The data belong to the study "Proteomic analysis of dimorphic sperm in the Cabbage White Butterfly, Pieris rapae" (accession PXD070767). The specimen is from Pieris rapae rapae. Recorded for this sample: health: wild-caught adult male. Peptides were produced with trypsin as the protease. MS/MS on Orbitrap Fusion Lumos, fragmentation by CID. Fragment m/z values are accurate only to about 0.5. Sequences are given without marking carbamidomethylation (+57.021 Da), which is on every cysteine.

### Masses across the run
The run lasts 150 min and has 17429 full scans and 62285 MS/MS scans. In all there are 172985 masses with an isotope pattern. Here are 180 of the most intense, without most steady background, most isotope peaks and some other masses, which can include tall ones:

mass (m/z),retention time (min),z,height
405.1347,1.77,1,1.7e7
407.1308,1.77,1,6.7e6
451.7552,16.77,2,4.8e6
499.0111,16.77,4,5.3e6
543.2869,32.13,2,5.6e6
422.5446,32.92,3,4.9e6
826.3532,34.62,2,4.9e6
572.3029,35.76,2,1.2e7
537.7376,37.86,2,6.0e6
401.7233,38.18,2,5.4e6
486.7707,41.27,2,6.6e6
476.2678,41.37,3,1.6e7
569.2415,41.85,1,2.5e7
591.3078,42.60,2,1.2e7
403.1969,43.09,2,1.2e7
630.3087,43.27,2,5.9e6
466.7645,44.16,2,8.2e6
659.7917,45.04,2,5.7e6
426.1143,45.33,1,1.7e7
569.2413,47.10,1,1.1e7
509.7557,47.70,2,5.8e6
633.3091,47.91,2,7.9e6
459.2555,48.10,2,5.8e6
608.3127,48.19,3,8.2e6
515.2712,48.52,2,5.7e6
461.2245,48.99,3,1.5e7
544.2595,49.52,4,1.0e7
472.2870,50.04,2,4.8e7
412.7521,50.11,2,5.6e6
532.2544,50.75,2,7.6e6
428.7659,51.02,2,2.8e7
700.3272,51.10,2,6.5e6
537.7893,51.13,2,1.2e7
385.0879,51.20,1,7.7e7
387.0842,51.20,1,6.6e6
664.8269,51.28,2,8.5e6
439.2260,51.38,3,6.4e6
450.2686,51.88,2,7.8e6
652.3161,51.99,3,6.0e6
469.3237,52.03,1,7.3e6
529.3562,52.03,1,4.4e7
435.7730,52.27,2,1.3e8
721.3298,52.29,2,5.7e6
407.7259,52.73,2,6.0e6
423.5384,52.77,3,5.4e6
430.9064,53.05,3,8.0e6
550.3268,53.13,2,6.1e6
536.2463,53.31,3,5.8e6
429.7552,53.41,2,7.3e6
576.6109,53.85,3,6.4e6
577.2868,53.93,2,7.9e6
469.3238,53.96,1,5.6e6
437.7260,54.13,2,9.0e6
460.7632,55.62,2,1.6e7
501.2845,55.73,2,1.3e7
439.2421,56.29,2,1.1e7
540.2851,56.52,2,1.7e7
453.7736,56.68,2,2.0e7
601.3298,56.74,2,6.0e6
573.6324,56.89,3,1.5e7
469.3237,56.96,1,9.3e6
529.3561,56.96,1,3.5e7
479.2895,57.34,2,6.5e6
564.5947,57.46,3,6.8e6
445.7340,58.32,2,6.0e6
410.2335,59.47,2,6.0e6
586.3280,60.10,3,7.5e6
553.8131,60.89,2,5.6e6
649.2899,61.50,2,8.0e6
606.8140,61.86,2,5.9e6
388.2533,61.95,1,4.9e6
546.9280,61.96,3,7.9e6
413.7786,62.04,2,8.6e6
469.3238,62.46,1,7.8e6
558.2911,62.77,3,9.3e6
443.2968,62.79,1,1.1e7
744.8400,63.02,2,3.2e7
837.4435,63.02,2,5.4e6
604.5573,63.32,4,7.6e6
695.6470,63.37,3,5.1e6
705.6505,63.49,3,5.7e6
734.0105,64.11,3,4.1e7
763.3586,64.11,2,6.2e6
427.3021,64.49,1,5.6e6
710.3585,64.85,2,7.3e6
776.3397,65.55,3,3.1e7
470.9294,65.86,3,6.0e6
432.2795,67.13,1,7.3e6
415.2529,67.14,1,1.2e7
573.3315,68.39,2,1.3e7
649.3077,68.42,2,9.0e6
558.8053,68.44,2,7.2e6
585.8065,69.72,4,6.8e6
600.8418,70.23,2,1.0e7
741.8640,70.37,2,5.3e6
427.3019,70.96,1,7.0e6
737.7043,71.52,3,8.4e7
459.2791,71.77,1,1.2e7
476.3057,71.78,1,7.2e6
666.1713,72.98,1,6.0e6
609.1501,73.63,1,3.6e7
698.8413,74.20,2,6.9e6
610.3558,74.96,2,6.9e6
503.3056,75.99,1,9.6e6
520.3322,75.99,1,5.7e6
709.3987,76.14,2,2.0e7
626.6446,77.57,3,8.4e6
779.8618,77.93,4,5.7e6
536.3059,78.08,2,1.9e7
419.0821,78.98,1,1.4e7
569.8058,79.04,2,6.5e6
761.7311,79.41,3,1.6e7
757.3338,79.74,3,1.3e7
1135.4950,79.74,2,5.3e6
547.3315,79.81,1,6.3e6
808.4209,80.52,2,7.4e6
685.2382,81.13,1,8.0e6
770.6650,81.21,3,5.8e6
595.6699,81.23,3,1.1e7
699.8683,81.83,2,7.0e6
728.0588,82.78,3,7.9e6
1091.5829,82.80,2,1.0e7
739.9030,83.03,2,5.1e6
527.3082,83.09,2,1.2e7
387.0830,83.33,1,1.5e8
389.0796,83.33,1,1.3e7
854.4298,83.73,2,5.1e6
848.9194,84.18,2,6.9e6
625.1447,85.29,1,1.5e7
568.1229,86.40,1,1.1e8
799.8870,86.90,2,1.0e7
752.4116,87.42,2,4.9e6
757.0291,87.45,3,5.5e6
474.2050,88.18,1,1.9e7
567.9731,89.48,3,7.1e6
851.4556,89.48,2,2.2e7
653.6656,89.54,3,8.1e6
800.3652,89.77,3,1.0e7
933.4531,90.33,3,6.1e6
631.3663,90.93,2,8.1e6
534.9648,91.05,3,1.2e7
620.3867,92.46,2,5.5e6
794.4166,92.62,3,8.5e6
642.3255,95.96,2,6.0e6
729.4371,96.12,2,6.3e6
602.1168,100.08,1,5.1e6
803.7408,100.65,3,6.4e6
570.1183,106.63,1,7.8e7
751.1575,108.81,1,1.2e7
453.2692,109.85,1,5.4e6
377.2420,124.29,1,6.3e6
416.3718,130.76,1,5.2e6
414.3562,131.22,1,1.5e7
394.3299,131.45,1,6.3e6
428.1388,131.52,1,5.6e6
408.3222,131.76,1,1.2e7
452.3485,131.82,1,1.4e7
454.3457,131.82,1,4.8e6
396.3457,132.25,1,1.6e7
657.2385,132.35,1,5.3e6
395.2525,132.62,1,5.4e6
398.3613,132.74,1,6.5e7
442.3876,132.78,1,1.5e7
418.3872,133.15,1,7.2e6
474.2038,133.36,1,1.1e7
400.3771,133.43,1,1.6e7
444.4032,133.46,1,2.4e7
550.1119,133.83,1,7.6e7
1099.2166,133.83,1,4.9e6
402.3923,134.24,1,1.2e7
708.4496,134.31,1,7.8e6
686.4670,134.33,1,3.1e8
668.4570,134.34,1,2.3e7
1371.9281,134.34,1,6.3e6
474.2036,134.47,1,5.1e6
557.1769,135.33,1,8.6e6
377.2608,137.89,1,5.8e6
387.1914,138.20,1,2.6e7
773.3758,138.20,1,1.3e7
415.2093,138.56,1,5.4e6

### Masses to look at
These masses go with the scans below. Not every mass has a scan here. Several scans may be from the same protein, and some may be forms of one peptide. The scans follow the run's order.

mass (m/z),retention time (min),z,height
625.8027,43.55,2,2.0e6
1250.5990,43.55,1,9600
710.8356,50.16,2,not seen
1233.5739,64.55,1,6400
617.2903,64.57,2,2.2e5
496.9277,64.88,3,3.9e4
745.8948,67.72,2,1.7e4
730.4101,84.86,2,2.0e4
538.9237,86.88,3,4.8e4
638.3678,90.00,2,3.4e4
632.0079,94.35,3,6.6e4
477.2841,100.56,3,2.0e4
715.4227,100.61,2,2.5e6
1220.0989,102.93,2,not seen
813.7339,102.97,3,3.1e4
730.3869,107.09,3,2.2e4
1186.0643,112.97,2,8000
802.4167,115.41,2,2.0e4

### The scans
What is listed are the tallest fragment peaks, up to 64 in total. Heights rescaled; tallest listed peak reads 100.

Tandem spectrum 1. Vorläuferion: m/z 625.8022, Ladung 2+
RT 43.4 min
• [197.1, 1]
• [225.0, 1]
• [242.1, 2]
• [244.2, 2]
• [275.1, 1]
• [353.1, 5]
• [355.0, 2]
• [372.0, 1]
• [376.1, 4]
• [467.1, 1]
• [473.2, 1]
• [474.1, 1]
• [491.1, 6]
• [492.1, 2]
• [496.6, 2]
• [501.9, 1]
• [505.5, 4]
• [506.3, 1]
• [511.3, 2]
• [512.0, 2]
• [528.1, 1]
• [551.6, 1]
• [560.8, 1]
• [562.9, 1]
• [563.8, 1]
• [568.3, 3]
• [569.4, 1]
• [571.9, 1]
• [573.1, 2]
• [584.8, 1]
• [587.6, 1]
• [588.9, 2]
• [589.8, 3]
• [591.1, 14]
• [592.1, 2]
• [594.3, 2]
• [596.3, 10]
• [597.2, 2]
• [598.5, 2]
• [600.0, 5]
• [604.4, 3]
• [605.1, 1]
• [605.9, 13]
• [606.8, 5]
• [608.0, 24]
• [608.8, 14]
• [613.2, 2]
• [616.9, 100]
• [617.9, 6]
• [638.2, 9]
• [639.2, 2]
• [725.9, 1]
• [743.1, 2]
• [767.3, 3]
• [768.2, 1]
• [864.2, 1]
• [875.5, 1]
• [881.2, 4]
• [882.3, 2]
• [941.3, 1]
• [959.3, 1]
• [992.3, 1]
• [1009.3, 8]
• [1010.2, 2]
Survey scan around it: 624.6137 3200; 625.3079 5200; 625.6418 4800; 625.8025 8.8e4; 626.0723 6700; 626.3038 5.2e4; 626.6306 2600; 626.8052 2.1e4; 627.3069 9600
Peak labels: 616.9 (parent-H2O++), 596.3 (b(5)-NH3), 638.2 (y(5)), 1009.3 (y(8)), 491.1 (y(4)), 353.1 (b(3)-NH3), 376.1 (y(3)), 881.2 (y(7)), 767.3 (y(6)), 597.2 (b(5)-NH3 isotope), 882.3 (y(7) isotope), 1010.2 (y(8) isotope), 639.2 (y(5) isotope), 492.1 (y(4) isotope), 768.2 (y(6) isotope)
ID: QIQNEFDTQK (99%)

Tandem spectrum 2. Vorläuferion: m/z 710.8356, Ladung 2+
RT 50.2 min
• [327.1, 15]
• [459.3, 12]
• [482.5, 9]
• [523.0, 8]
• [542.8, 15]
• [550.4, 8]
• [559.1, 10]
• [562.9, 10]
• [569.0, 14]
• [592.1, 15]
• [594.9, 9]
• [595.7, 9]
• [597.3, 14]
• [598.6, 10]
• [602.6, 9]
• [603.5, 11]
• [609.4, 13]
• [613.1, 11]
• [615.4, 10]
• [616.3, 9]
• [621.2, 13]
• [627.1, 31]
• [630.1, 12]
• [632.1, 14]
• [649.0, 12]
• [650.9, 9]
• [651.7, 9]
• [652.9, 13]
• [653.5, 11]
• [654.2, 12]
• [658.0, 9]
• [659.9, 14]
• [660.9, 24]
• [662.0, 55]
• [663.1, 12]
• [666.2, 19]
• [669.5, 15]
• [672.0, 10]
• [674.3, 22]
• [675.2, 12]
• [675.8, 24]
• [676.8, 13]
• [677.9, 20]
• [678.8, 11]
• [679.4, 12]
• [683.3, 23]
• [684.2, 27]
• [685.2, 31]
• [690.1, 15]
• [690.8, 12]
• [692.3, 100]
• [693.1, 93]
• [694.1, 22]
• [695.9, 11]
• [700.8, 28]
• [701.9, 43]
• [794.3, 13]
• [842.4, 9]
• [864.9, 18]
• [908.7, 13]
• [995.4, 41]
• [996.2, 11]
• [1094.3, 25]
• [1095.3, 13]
Peak labels: 701.9 (parent-H2O++), 995.4 (y(8)), 684.2 (b(6)-NH3), 1094.3 (y(9)), 327.1 (b(3)), 597.3 (y(10)++), 1095.3 (y(9) isotope), 459.3 (y(4)), 654.2 (y(11)++), 996.2 (y(8) isotope)
ID: LNVVDCCTVQGR (99%)

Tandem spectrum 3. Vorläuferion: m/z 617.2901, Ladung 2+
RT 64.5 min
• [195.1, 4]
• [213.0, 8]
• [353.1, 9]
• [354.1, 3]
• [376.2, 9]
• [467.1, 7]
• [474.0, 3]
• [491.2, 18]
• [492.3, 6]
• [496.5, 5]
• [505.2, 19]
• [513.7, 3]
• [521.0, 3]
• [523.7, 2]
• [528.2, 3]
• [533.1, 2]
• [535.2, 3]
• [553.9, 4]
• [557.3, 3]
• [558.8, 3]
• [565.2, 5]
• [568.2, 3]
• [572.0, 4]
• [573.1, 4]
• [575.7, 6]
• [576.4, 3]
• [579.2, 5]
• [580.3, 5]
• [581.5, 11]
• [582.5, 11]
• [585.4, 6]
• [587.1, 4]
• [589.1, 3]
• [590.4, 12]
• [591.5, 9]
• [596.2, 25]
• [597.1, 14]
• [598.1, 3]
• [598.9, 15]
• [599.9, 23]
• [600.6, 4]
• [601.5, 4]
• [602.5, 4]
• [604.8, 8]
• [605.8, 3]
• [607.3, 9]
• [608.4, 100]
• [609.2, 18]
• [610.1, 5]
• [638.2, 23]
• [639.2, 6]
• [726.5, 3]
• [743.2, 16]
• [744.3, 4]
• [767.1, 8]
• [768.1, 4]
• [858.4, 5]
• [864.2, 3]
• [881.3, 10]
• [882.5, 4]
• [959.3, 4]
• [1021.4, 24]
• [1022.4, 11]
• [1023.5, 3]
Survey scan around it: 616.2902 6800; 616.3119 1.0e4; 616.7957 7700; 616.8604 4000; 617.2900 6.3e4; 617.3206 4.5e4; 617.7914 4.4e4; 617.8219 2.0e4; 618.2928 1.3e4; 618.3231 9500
Compared with scan 1, this peptide measures about 17.02 Da lighter. Shared peaks include that scan's y(3), y(4), y(5) and y(7).
Peak labels: 608.4 (parent-H2O++), 596.2 (b(5)), 638.2 (y(5)), 505.2 (y(8)++), 491.2 (y(4)), 743.2 (b(6)), 881.3 (y(7)), 376.2 (y(3)), 353.1 (b(3)), 467.1 (b(4)), 639.2 (y(5) isotope), 492.3 (y(4) isotope), 858.4 (b(7)), 579.2 (b(5)-NH3), 744.3 (b(6) isotope), 959.3 (b(8)), 568.2 (a(5)), 354.1 (b(3) isotope)
ID: (-17.03)-QIQNEFDTQK (99%)

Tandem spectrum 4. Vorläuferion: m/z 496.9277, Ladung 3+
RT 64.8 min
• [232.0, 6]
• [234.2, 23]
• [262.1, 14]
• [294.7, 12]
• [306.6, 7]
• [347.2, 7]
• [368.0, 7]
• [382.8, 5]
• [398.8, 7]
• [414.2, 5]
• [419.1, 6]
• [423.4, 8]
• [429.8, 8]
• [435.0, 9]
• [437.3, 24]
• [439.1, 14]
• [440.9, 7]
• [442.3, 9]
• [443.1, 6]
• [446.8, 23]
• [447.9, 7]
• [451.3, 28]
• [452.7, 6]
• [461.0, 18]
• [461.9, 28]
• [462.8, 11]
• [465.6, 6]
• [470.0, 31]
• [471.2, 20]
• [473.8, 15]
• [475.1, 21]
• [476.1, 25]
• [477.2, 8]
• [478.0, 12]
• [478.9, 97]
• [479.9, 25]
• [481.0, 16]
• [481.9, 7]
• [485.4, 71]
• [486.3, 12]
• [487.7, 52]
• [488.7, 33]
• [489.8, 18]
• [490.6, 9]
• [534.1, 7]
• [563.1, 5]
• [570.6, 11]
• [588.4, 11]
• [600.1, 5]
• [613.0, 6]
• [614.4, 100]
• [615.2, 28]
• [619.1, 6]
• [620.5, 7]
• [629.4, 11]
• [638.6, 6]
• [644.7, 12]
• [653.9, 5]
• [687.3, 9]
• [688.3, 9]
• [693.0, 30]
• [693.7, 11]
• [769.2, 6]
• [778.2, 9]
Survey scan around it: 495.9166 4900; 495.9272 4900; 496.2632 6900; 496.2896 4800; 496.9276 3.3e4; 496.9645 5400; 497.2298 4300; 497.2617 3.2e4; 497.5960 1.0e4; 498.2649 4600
Peak labels: 614.4 (y(10)++), 451.3 (b(7)++), 234.2 (a(2)), 475.1 (y(4)), 262.1 (b(2)), 294.7 (y(5)++), 629.4 (b(10)++), 588.4 (y(5)), 688.3 (y(11)++), 347.2 (y(3)), 232.0 (y(2))
ID: NFSRPWILQDGR (99%)

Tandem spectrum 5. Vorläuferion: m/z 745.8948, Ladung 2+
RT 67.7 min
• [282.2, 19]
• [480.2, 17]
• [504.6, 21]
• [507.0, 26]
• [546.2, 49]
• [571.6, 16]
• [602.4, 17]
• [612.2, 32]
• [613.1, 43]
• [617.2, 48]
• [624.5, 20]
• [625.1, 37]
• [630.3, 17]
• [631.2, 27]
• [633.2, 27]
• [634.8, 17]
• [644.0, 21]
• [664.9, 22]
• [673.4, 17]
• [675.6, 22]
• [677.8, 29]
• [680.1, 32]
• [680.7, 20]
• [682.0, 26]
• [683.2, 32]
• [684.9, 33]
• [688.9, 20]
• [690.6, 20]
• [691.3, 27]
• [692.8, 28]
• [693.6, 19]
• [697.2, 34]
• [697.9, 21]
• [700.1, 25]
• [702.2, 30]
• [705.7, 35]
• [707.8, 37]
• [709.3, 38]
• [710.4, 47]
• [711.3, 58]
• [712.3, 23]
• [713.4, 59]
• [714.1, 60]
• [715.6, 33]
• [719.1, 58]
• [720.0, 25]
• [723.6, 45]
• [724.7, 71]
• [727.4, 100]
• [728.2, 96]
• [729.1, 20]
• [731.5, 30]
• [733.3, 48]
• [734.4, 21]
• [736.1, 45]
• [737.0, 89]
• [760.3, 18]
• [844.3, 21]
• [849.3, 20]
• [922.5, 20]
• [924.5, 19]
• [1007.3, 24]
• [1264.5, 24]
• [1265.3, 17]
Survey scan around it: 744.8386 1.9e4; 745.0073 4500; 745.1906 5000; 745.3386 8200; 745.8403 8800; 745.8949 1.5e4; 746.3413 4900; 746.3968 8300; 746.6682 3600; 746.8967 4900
Peak labels: 737.0 (parent-H2O++), 546.2 (y(5)), 617.2 (y(6)), 1007.3 (y(9)), 1264.5 (y(11)), 844.3 (y(8)), 1265.3 (y(11) isotope), 630.3 (b(5)-NH3)
ID: LLEQYNLAGDNLK (50%)

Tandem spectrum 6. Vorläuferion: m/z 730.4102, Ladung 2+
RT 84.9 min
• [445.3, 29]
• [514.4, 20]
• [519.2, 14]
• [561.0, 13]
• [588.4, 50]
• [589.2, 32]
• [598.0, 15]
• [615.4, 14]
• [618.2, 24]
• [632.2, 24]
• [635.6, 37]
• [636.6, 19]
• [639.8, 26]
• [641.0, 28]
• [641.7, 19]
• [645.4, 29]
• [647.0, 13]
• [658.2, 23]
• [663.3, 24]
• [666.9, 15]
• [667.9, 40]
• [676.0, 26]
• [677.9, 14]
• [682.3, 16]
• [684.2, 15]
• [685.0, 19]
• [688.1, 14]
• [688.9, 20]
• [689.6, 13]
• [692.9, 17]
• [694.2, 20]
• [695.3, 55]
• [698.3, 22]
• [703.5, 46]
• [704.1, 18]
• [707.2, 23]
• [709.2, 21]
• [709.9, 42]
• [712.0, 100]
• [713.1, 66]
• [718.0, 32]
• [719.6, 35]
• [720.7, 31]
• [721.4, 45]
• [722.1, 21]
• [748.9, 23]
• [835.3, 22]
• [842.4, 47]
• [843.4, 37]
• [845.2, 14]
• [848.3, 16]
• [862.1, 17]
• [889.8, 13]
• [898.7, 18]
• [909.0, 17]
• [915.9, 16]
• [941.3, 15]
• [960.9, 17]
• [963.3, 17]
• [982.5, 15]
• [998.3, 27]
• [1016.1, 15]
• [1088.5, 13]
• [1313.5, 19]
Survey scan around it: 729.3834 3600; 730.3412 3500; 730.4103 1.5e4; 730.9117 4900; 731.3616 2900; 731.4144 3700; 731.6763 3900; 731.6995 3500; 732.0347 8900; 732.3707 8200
Peak labels: 842.4 (y(8)), 721.4 (parent-H2O++), 445.3 (y(4)), 618.2 (b(5)), 1313.5 (b(12)), 941.3 (y(9)), 615.4 (y(6)), 519.2 (b(4)), 845.2 (b(7)), 1088.5 (y(10))
ID: LEEFVNLGLGLQK (55%)

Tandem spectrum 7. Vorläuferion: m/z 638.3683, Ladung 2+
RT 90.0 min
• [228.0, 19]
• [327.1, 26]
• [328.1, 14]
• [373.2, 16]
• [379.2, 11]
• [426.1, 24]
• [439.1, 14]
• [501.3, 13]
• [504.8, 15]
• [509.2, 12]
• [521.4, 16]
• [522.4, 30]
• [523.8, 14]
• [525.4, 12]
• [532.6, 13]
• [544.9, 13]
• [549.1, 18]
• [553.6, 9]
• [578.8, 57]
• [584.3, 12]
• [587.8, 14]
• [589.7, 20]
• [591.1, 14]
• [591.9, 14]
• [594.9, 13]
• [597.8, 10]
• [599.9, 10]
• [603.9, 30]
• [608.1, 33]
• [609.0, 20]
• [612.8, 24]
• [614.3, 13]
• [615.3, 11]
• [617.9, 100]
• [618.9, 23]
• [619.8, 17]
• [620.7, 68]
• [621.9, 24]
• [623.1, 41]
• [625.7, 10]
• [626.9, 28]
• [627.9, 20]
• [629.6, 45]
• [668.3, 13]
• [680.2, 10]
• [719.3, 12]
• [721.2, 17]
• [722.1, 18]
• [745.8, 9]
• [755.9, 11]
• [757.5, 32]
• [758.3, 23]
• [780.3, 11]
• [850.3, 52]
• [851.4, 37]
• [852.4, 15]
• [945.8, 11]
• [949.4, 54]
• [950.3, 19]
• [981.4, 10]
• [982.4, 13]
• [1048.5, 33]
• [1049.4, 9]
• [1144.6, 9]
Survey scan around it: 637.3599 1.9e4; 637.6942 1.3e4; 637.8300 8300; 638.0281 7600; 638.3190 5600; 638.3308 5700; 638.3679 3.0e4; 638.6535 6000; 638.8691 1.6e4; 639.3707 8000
Peak labels: 949.4 (y(8)), 850.3 (y(7)), 629.6 (parent-H2O++), 851.4 (y(7) isotope), 608.1 (y(5)), 1048.5 (y(9)), 327.1 (b(3)), 426.1 (b(4)), 228.0 (b(2)), 950.3 (y(8) isotope), 721.2 (y(6)), 668.3 (b(6)), 1049.4 (y(9) isotope)
ID: LNVVEISNFLK (99%)

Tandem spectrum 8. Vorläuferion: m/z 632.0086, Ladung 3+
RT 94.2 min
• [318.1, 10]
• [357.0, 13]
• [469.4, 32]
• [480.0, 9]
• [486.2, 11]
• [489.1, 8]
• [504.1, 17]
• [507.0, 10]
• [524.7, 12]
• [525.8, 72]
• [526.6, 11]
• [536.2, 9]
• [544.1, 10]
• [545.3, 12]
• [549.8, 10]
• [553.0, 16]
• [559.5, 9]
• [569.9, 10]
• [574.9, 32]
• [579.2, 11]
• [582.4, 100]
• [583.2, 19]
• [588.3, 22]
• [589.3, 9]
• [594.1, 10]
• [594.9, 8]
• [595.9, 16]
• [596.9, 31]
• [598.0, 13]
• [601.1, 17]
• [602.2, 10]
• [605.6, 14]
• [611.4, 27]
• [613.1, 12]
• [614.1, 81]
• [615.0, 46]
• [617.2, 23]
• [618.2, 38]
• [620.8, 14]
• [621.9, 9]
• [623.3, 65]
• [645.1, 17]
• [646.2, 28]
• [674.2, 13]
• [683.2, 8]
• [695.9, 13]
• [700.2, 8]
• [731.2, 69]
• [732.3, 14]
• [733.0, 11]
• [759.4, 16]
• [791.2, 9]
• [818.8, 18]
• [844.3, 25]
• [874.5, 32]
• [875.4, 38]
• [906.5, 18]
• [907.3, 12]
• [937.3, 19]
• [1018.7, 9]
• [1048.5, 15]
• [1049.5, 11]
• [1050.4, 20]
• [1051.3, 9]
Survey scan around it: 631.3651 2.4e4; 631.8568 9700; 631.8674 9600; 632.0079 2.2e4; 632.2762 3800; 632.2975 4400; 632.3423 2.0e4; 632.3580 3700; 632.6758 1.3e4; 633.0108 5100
Peak labels: 582.4 (b(9)++), 525.8 (b(8)++), 731.2 (y(6)), 618.2 (y(5)), 469.4 (b(7)++), 874.5 (b(14)++), 1050.4 (b(8)), 937.3 (b(7)), 601.1 (y(5)-NH3), 504.1 (y(4)), 553.0 (y(9)++), 732.3 (y(6) isotope), 695.9 (b(11)++), 1051.3 (b(8) isotope)
ID: RPIEYMFLILNDEIK (99%)

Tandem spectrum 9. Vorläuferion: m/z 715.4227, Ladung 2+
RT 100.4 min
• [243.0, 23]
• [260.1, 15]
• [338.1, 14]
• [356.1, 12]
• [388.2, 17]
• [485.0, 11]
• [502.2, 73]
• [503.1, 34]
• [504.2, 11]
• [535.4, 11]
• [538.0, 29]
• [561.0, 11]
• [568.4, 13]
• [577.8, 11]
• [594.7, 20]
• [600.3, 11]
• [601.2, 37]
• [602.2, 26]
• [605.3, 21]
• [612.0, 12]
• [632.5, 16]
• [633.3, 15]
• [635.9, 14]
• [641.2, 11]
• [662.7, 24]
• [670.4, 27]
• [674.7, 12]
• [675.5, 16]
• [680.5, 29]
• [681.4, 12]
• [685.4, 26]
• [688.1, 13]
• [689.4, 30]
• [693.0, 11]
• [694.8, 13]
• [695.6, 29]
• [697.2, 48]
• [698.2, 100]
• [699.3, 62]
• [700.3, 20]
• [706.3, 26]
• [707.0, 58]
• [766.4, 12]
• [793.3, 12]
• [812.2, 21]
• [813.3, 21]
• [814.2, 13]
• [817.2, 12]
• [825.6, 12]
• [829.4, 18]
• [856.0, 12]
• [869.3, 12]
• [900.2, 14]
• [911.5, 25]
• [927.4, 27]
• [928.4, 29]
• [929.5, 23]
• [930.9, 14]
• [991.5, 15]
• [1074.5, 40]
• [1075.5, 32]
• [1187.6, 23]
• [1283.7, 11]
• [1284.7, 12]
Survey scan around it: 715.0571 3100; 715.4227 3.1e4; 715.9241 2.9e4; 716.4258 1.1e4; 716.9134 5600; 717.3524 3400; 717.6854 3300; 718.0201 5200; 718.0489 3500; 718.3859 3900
Peak labels: 698.2 (b(6)-H2O), 502.2 (y(4)), 1074.5 (y(9)), 601.2 (y(5)), 1075.5 (y(9) isotope), 928.4 (b(8)), 538.0 (y(9)++), 927.4 (y(8)), 706.3 (parent-H2O++), 911.5 (b(8)-NH3), 1187.6 (y(10)), 243.0 (b(2)), 829.4 (b(7)), 388.2 (y(3)), 260.1 (y(2)), 338.1 (b(3)-H2O), 356.1 (b(3)), 485.0 (b(4)-H2O or y(4)-NH3), 1283.7 (b(11))
ID: ELLFNVLVNQLK (99%)

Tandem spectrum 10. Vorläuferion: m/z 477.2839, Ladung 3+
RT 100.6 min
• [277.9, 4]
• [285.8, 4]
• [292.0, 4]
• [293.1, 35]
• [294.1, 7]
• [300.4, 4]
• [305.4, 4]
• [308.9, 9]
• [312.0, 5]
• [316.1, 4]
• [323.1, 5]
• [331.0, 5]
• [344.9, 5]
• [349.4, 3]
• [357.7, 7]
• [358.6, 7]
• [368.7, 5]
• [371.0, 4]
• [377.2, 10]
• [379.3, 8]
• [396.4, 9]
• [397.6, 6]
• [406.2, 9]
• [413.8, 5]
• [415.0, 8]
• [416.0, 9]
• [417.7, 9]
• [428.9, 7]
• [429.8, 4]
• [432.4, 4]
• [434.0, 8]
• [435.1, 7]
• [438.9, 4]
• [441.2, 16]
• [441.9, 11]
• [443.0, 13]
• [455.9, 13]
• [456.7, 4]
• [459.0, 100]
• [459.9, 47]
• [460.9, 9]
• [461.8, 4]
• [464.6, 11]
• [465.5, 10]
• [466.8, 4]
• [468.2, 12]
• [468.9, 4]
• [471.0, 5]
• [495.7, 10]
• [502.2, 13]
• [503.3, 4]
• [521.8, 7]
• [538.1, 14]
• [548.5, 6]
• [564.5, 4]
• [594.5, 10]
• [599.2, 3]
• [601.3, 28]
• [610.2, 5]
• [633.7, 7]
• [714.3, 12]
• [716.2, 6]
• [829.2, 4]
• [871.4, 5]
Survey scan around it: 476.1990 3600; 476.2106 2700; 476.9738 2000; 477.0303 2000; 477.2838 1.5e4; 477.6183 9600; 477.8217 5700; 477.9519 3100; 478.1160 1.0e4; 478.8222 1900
Same neutral mass as scan 9, in a different charge state and at about the same time. The peaks in common include scan 9's y(4), y(5) and y(9)++.
Peak labels: 601.3 (y(5)), 538.1 (y(9)++), 502.2 (y(4)), 455.9 (b(8)-H2O++ or y(8)-NH3++), 714.3 (y(6)), 464.6 (b(8)++ or y(8)++), 594.5 (y(10)++), 406.2 (b(7)-H2O++), 415.0 (b(7)++), 357.7 (y(6)++), 716.2 (b(6)), 599.2 (b(5)-H2O)
ID: ELLFNVLVNQLK (98%)

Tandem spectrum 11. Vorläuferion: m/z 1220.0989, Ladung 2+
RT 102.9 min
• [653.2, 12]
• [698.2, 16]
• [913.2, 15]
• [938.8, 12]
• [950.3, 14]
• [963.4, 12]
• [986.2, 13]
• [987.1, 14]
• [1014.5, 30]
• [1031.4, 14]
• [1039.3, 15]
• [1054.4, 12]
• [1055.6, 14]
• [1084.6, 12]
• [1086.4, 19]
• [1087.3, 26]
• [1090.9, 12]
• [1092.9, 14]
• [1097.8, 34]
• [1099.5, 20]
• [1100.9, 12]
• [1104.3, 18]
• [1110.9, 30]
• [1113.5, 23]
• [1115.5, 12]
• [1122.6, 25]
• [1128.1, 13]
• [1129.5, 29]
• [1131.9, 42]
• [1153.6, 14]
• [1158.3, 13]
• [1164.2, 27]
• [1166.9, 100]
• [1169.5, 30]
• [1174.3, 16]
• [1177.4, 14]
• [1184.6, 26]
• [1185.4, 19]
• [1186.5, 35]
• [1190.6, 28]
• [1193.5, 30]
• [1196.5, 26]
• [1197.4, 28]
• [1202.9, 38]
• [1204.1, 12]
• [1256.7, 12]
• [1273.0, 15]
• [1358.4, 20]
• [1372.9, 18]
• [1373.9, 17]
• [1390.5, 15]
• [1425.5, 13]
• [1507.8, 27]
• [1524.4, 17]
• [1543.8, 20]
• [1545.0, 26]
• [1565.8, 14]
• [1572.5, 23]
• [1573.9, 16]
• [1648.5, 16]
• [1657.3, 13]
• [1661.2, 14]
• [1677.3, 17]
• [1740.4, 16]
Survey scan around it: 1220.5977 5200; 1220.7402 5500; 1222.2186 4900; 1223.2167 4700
Peak labels: 1014.5 (b(9)), 1129.5 (b(10)), 1196.5 (y(10)), 1099.5 (y(9)), 1425.5 (y(12)), 653.2 (y(5))
ID: LLQAAEQLFDNPLADFSNYNR (90%)

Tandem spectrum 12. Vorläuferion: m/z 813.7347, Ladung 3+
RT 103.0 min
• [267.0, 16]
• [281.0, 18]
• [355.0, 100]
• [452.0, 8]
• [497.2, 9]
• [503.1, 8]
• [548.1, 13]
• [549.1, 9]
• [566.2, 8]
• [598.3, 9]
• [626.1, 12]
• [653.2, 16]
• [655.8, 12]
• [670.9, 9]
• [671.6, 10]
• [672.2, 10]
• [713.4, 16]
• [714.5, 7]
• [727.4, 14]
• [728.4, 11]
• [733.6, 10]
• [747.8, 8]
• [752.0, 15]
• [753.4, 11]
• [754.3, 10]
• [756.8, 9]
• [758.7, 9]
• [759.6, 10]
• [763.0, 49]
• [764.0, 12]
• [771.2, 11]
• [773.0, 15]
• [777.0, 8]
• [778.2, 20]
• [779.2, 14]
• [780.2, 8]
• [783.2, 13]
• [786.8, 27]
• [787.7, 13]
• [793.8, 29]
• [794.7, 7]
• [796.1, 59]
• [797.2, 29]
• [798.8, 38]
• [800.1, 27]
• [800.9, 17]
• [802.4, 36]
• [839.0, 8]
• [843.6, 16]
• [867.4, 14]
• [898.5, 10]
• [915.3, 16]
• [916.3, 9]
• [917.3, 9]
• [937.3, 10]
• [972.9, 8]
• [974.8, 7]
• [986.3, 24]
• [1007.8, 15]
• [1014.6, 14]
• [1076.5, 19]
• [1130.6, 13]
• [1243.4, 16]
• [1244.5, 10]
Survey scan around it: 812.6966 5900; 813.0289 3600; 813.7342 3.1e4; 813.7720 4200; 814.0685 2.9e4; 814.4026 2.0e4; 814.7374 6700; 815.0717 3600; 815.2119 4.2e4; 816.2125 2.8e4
Peak labels: 355.0 (b(3)), 763.0 (b(14)++), 786.8 (y(13)++), 800.1 (y(6)), 986.3 (y(8)), 653.2 (y(5)), 843.6 (y(14)++), 1243.4 (b(11)), 713.4 (y(12)++), 915.3 (y(7)), 1007.8 (y(17)++), 867.4 (b(8)), 727.4 (b(13)++), 1014.6 (b(9)), 783.2 (y(6)-NH3), 548.1 (y(4)-H2O), 655.8 (y(11)++), 626.1 (b(6)), 1244.5 (b(11) isotope), 937.3 (b(17)++), 497.2 (b(5)), 670.9 (b(12)++), 916.3 (y(7) isotope), 566.2 (y(4)), 452.0 (y(3))
ID: LLQAAEQLFDNPLADFSNYNR (99%)

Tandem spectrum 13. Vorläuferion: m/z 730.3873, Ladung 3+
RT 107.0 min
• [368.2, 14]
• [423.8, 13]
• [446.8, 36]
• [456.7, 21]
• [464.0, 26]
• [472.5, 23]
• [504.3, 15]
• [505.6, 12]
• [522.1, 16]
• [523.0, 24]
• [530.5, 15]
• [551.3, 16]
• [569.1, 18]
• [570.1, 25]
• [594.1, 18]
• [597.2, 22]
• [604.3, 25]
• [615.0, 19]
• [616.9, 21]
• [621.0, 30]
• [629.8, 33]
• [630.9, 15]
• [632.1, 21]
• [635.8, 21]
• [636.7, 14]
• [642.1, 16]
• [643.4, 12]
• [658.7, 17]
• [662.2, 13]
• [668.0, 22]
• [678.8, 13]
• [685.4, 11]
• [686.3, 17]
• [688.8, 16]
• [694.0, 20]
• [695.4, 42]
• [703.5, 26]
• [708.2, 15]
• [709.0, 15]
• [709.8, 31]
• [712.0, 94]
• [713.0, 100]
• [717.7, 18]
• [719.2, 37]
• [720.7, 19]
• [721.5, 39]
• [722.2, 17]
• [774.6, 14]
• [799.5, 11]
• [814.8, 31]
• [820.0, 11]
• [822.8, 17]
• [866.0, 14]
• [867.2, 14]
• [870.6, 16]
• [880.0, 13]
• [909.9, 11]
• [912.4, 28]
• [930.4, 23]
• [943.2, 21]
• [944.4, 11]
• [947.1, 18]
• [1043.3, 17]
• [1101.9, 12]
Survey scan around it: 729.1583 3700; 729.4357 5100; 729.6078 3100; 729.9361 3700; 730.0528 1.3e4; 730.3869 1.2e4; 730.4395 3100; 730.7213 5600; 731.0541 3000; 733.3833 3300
Peak labels: 629.8 (y(11)++), 930.4 (b(9)), 943.2 (y(8)), 686.3 (y(12)++), 1043.3 (b(10)), 722.2 (b(14)++), 522.1 (b(10)++), 944.4 (y(8) isotope)
ID: VFGLELASIISDPTQIDDVR isolated at M+1 (40%)

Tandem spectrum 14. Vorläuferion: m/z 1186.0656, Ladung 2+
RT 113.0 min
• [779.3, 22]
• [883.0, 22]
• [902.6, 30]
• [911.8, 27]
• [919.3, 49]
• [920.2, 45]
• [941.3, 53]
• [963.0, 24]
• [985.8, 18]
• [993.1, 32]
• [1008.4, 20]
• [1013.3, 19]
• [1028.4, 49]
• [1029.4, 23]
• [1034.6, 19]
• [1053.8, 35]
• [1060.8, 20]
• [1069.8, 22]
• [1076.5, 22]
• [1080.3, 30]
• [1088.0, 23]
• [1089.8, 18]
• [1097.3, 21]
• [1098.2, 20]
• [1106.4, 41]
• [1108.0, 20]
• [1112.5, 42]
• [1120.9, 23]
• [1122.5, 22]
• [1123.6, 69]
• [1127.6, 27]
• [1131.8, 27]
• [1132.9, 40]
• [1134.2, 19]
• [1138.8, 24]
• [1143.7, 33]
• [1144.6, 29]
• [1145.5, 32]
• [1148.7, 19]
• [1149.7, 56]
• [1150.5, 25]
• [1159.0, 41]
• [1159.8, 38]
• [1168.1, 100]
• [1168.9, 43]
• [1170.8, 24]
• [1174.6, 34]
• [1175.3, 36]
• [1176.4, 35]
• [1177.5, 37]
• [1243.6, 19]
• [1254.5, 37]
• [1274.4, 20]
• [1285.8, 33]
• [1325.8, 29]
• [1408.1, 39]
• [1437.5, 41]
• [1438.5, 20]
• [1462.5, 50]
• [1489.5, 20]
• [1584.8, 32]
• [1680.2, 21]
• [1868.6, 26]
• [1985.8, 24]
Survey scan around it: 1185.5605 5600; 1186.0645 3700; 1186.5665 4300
Peak labels: 941.3 (y(7)), 1028.4 (y(8)), 1437.5 (y(11)), 1175.3 (y(9)), 1584.8 (y(12)), 1868.6 (b(16)), 1985.8 (y(16)), 1029.4 (y(8) isotope), 1438.5 (y(11) isotope), 1274.4 (y(10))
ID: LAEATGNEFYVFSYFEDVLR isolated at M+1 (90%)

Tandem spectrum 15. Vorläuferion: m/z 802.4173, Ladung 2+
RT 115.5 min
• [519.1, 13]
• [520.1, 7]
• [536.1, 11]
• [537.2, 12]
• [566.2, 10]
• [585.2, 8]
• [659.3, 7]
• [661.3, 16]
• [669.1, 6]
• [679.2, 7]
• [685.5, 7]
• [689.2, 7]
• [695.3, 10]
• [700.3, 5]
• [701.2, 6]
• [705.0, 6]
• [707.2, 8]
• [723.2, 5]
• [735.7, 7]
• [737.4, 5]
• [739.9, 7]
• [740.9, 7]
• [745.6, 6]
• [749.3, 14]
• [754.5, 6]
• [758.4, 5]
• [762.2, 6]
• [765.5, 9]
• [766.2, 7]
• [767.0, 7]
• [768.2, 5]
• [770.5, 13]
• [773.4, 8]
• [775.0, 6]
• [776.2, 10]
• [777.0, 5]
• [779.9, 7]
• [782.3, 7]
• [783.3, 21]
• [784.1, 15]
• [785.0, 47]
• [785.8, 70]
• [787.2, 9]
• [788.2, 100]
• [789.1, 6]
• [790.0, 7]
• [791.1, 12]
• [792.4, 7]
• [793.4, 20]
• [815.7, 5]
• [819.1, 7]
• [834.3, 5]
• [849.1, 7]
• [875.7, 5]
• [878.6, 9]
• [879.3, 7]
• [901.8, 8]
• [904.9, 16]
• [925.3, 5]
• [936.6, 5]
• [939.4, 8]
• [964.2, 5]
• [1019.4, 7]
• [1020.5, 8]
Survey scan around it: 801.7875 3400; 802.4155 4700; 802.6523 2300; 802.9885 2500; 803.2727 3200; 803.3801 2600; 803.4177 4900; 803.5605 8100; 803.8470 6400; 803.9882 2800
Peak labels: 793.4 (parent-H2O++), 661.3 (y(5)-H2O), 566.2 (y(4)), 695.3 (b(7)-H2O), 1020.5 (b(10)-H2O), 585.2 (b(6)), 792.4 (y(6))
ID: DLGDAIQVLIDFER (25%)

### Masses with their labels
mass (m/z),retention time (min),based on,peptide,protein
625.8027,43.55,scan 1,QIQNEFDTQK,Uncharacterized protein (A0A220K8I3)
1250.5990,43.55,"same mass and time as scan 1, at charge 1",QIQNEFDTQK,Uncharacterized protein (A0A220K8I3)
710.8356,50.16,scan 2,LNVVDCCTVQGR,"Dynein-1, subspecies f (A0A9P0TGY2)"
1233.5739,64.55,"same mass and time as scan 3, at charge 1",(-17.03)-QIQNEFDTQK,Uncharacterized protein (A0A220K8I3)
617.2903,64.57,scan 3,(-17.03)-QIQNEFDTQK,Uncharacterized protein (A0A220K8I3)
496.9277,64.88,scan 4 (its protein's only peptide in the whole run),NFSRPWILQDGR,Uncharacterized protein (A0A9P0X9K5) (rests on one peptide)
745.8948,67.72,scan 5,LLEQYNLAGDNLK (uncertain),"Dynein-1, subspecies f (A0A9P0TGY2), if the peptide is right"
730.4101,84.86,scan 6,LEEFVNLGLGLQK (uncertain),"Dynein-1, subspecies f (A0A9P0TGY2), if the peptide is right"
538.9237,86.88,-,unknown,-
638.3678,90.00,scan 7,LNVVEISNFLK,"Dynein-1, subspecies f (A0A9P0TGY2)"
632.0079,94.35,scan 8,RPIEYMFLILNDEIK,Uncharacterized protein (A0A220K8I3)
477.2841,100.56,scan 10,ELLFNVLVNQLK,Uncharacterized protein (A0A220K8I3)
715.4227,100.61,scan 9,ELLFNVLVNQLK,Uncharacterized protein (A0A220K8I3)
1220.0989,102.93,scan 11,LLQAAEQLFDNPLADFSNYNR,"Dynein-1, subspecies f (A0A9P0TGY2)"
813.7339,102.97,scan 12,LLQAAEQLFDNPLADFSNYNR,"Dynein-1, subspecies f (A0A9P0TGY2)"
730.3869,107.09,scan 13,VFGLELASIISDPTQIDDVR isolated at M+1 (only a guess),"Dynein-1, subspecies f (A0A9P0TGY2), if the peptide is right"
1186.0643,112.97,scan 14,LAEATGNEFYVFSYFEDVLR isolated at M+1,"Dynein-1, subspecies f (A0A9P0TGY2)"
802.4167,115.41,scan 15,DLGDAIQVLIDFER (only a guess),"Dynein-1, subspecies f (A0A9P0TGY2), if the peptide is right"

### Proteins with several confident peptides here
- Scans 1, 3, 8, 9 and 10: 3 peptides of Uncharacterized protein (A0A220K8I3, Pieris rapae). These scans cover residues 211-222, 232-241 and 246-260 of its 381 residues.
- Scans 2, 7, 11, 12 and 14: 4 peptides of Dynein-1, subspecies f (PIBRA_LOCUS6970, A0A9P0TGY2, Pieris brassicae). These scans cover residues 1336-1355, 1573-1583, 1627-1647 and 1917-1928 of its 4928 residues. Scans 5, 6, 13 and 15 may belong here too.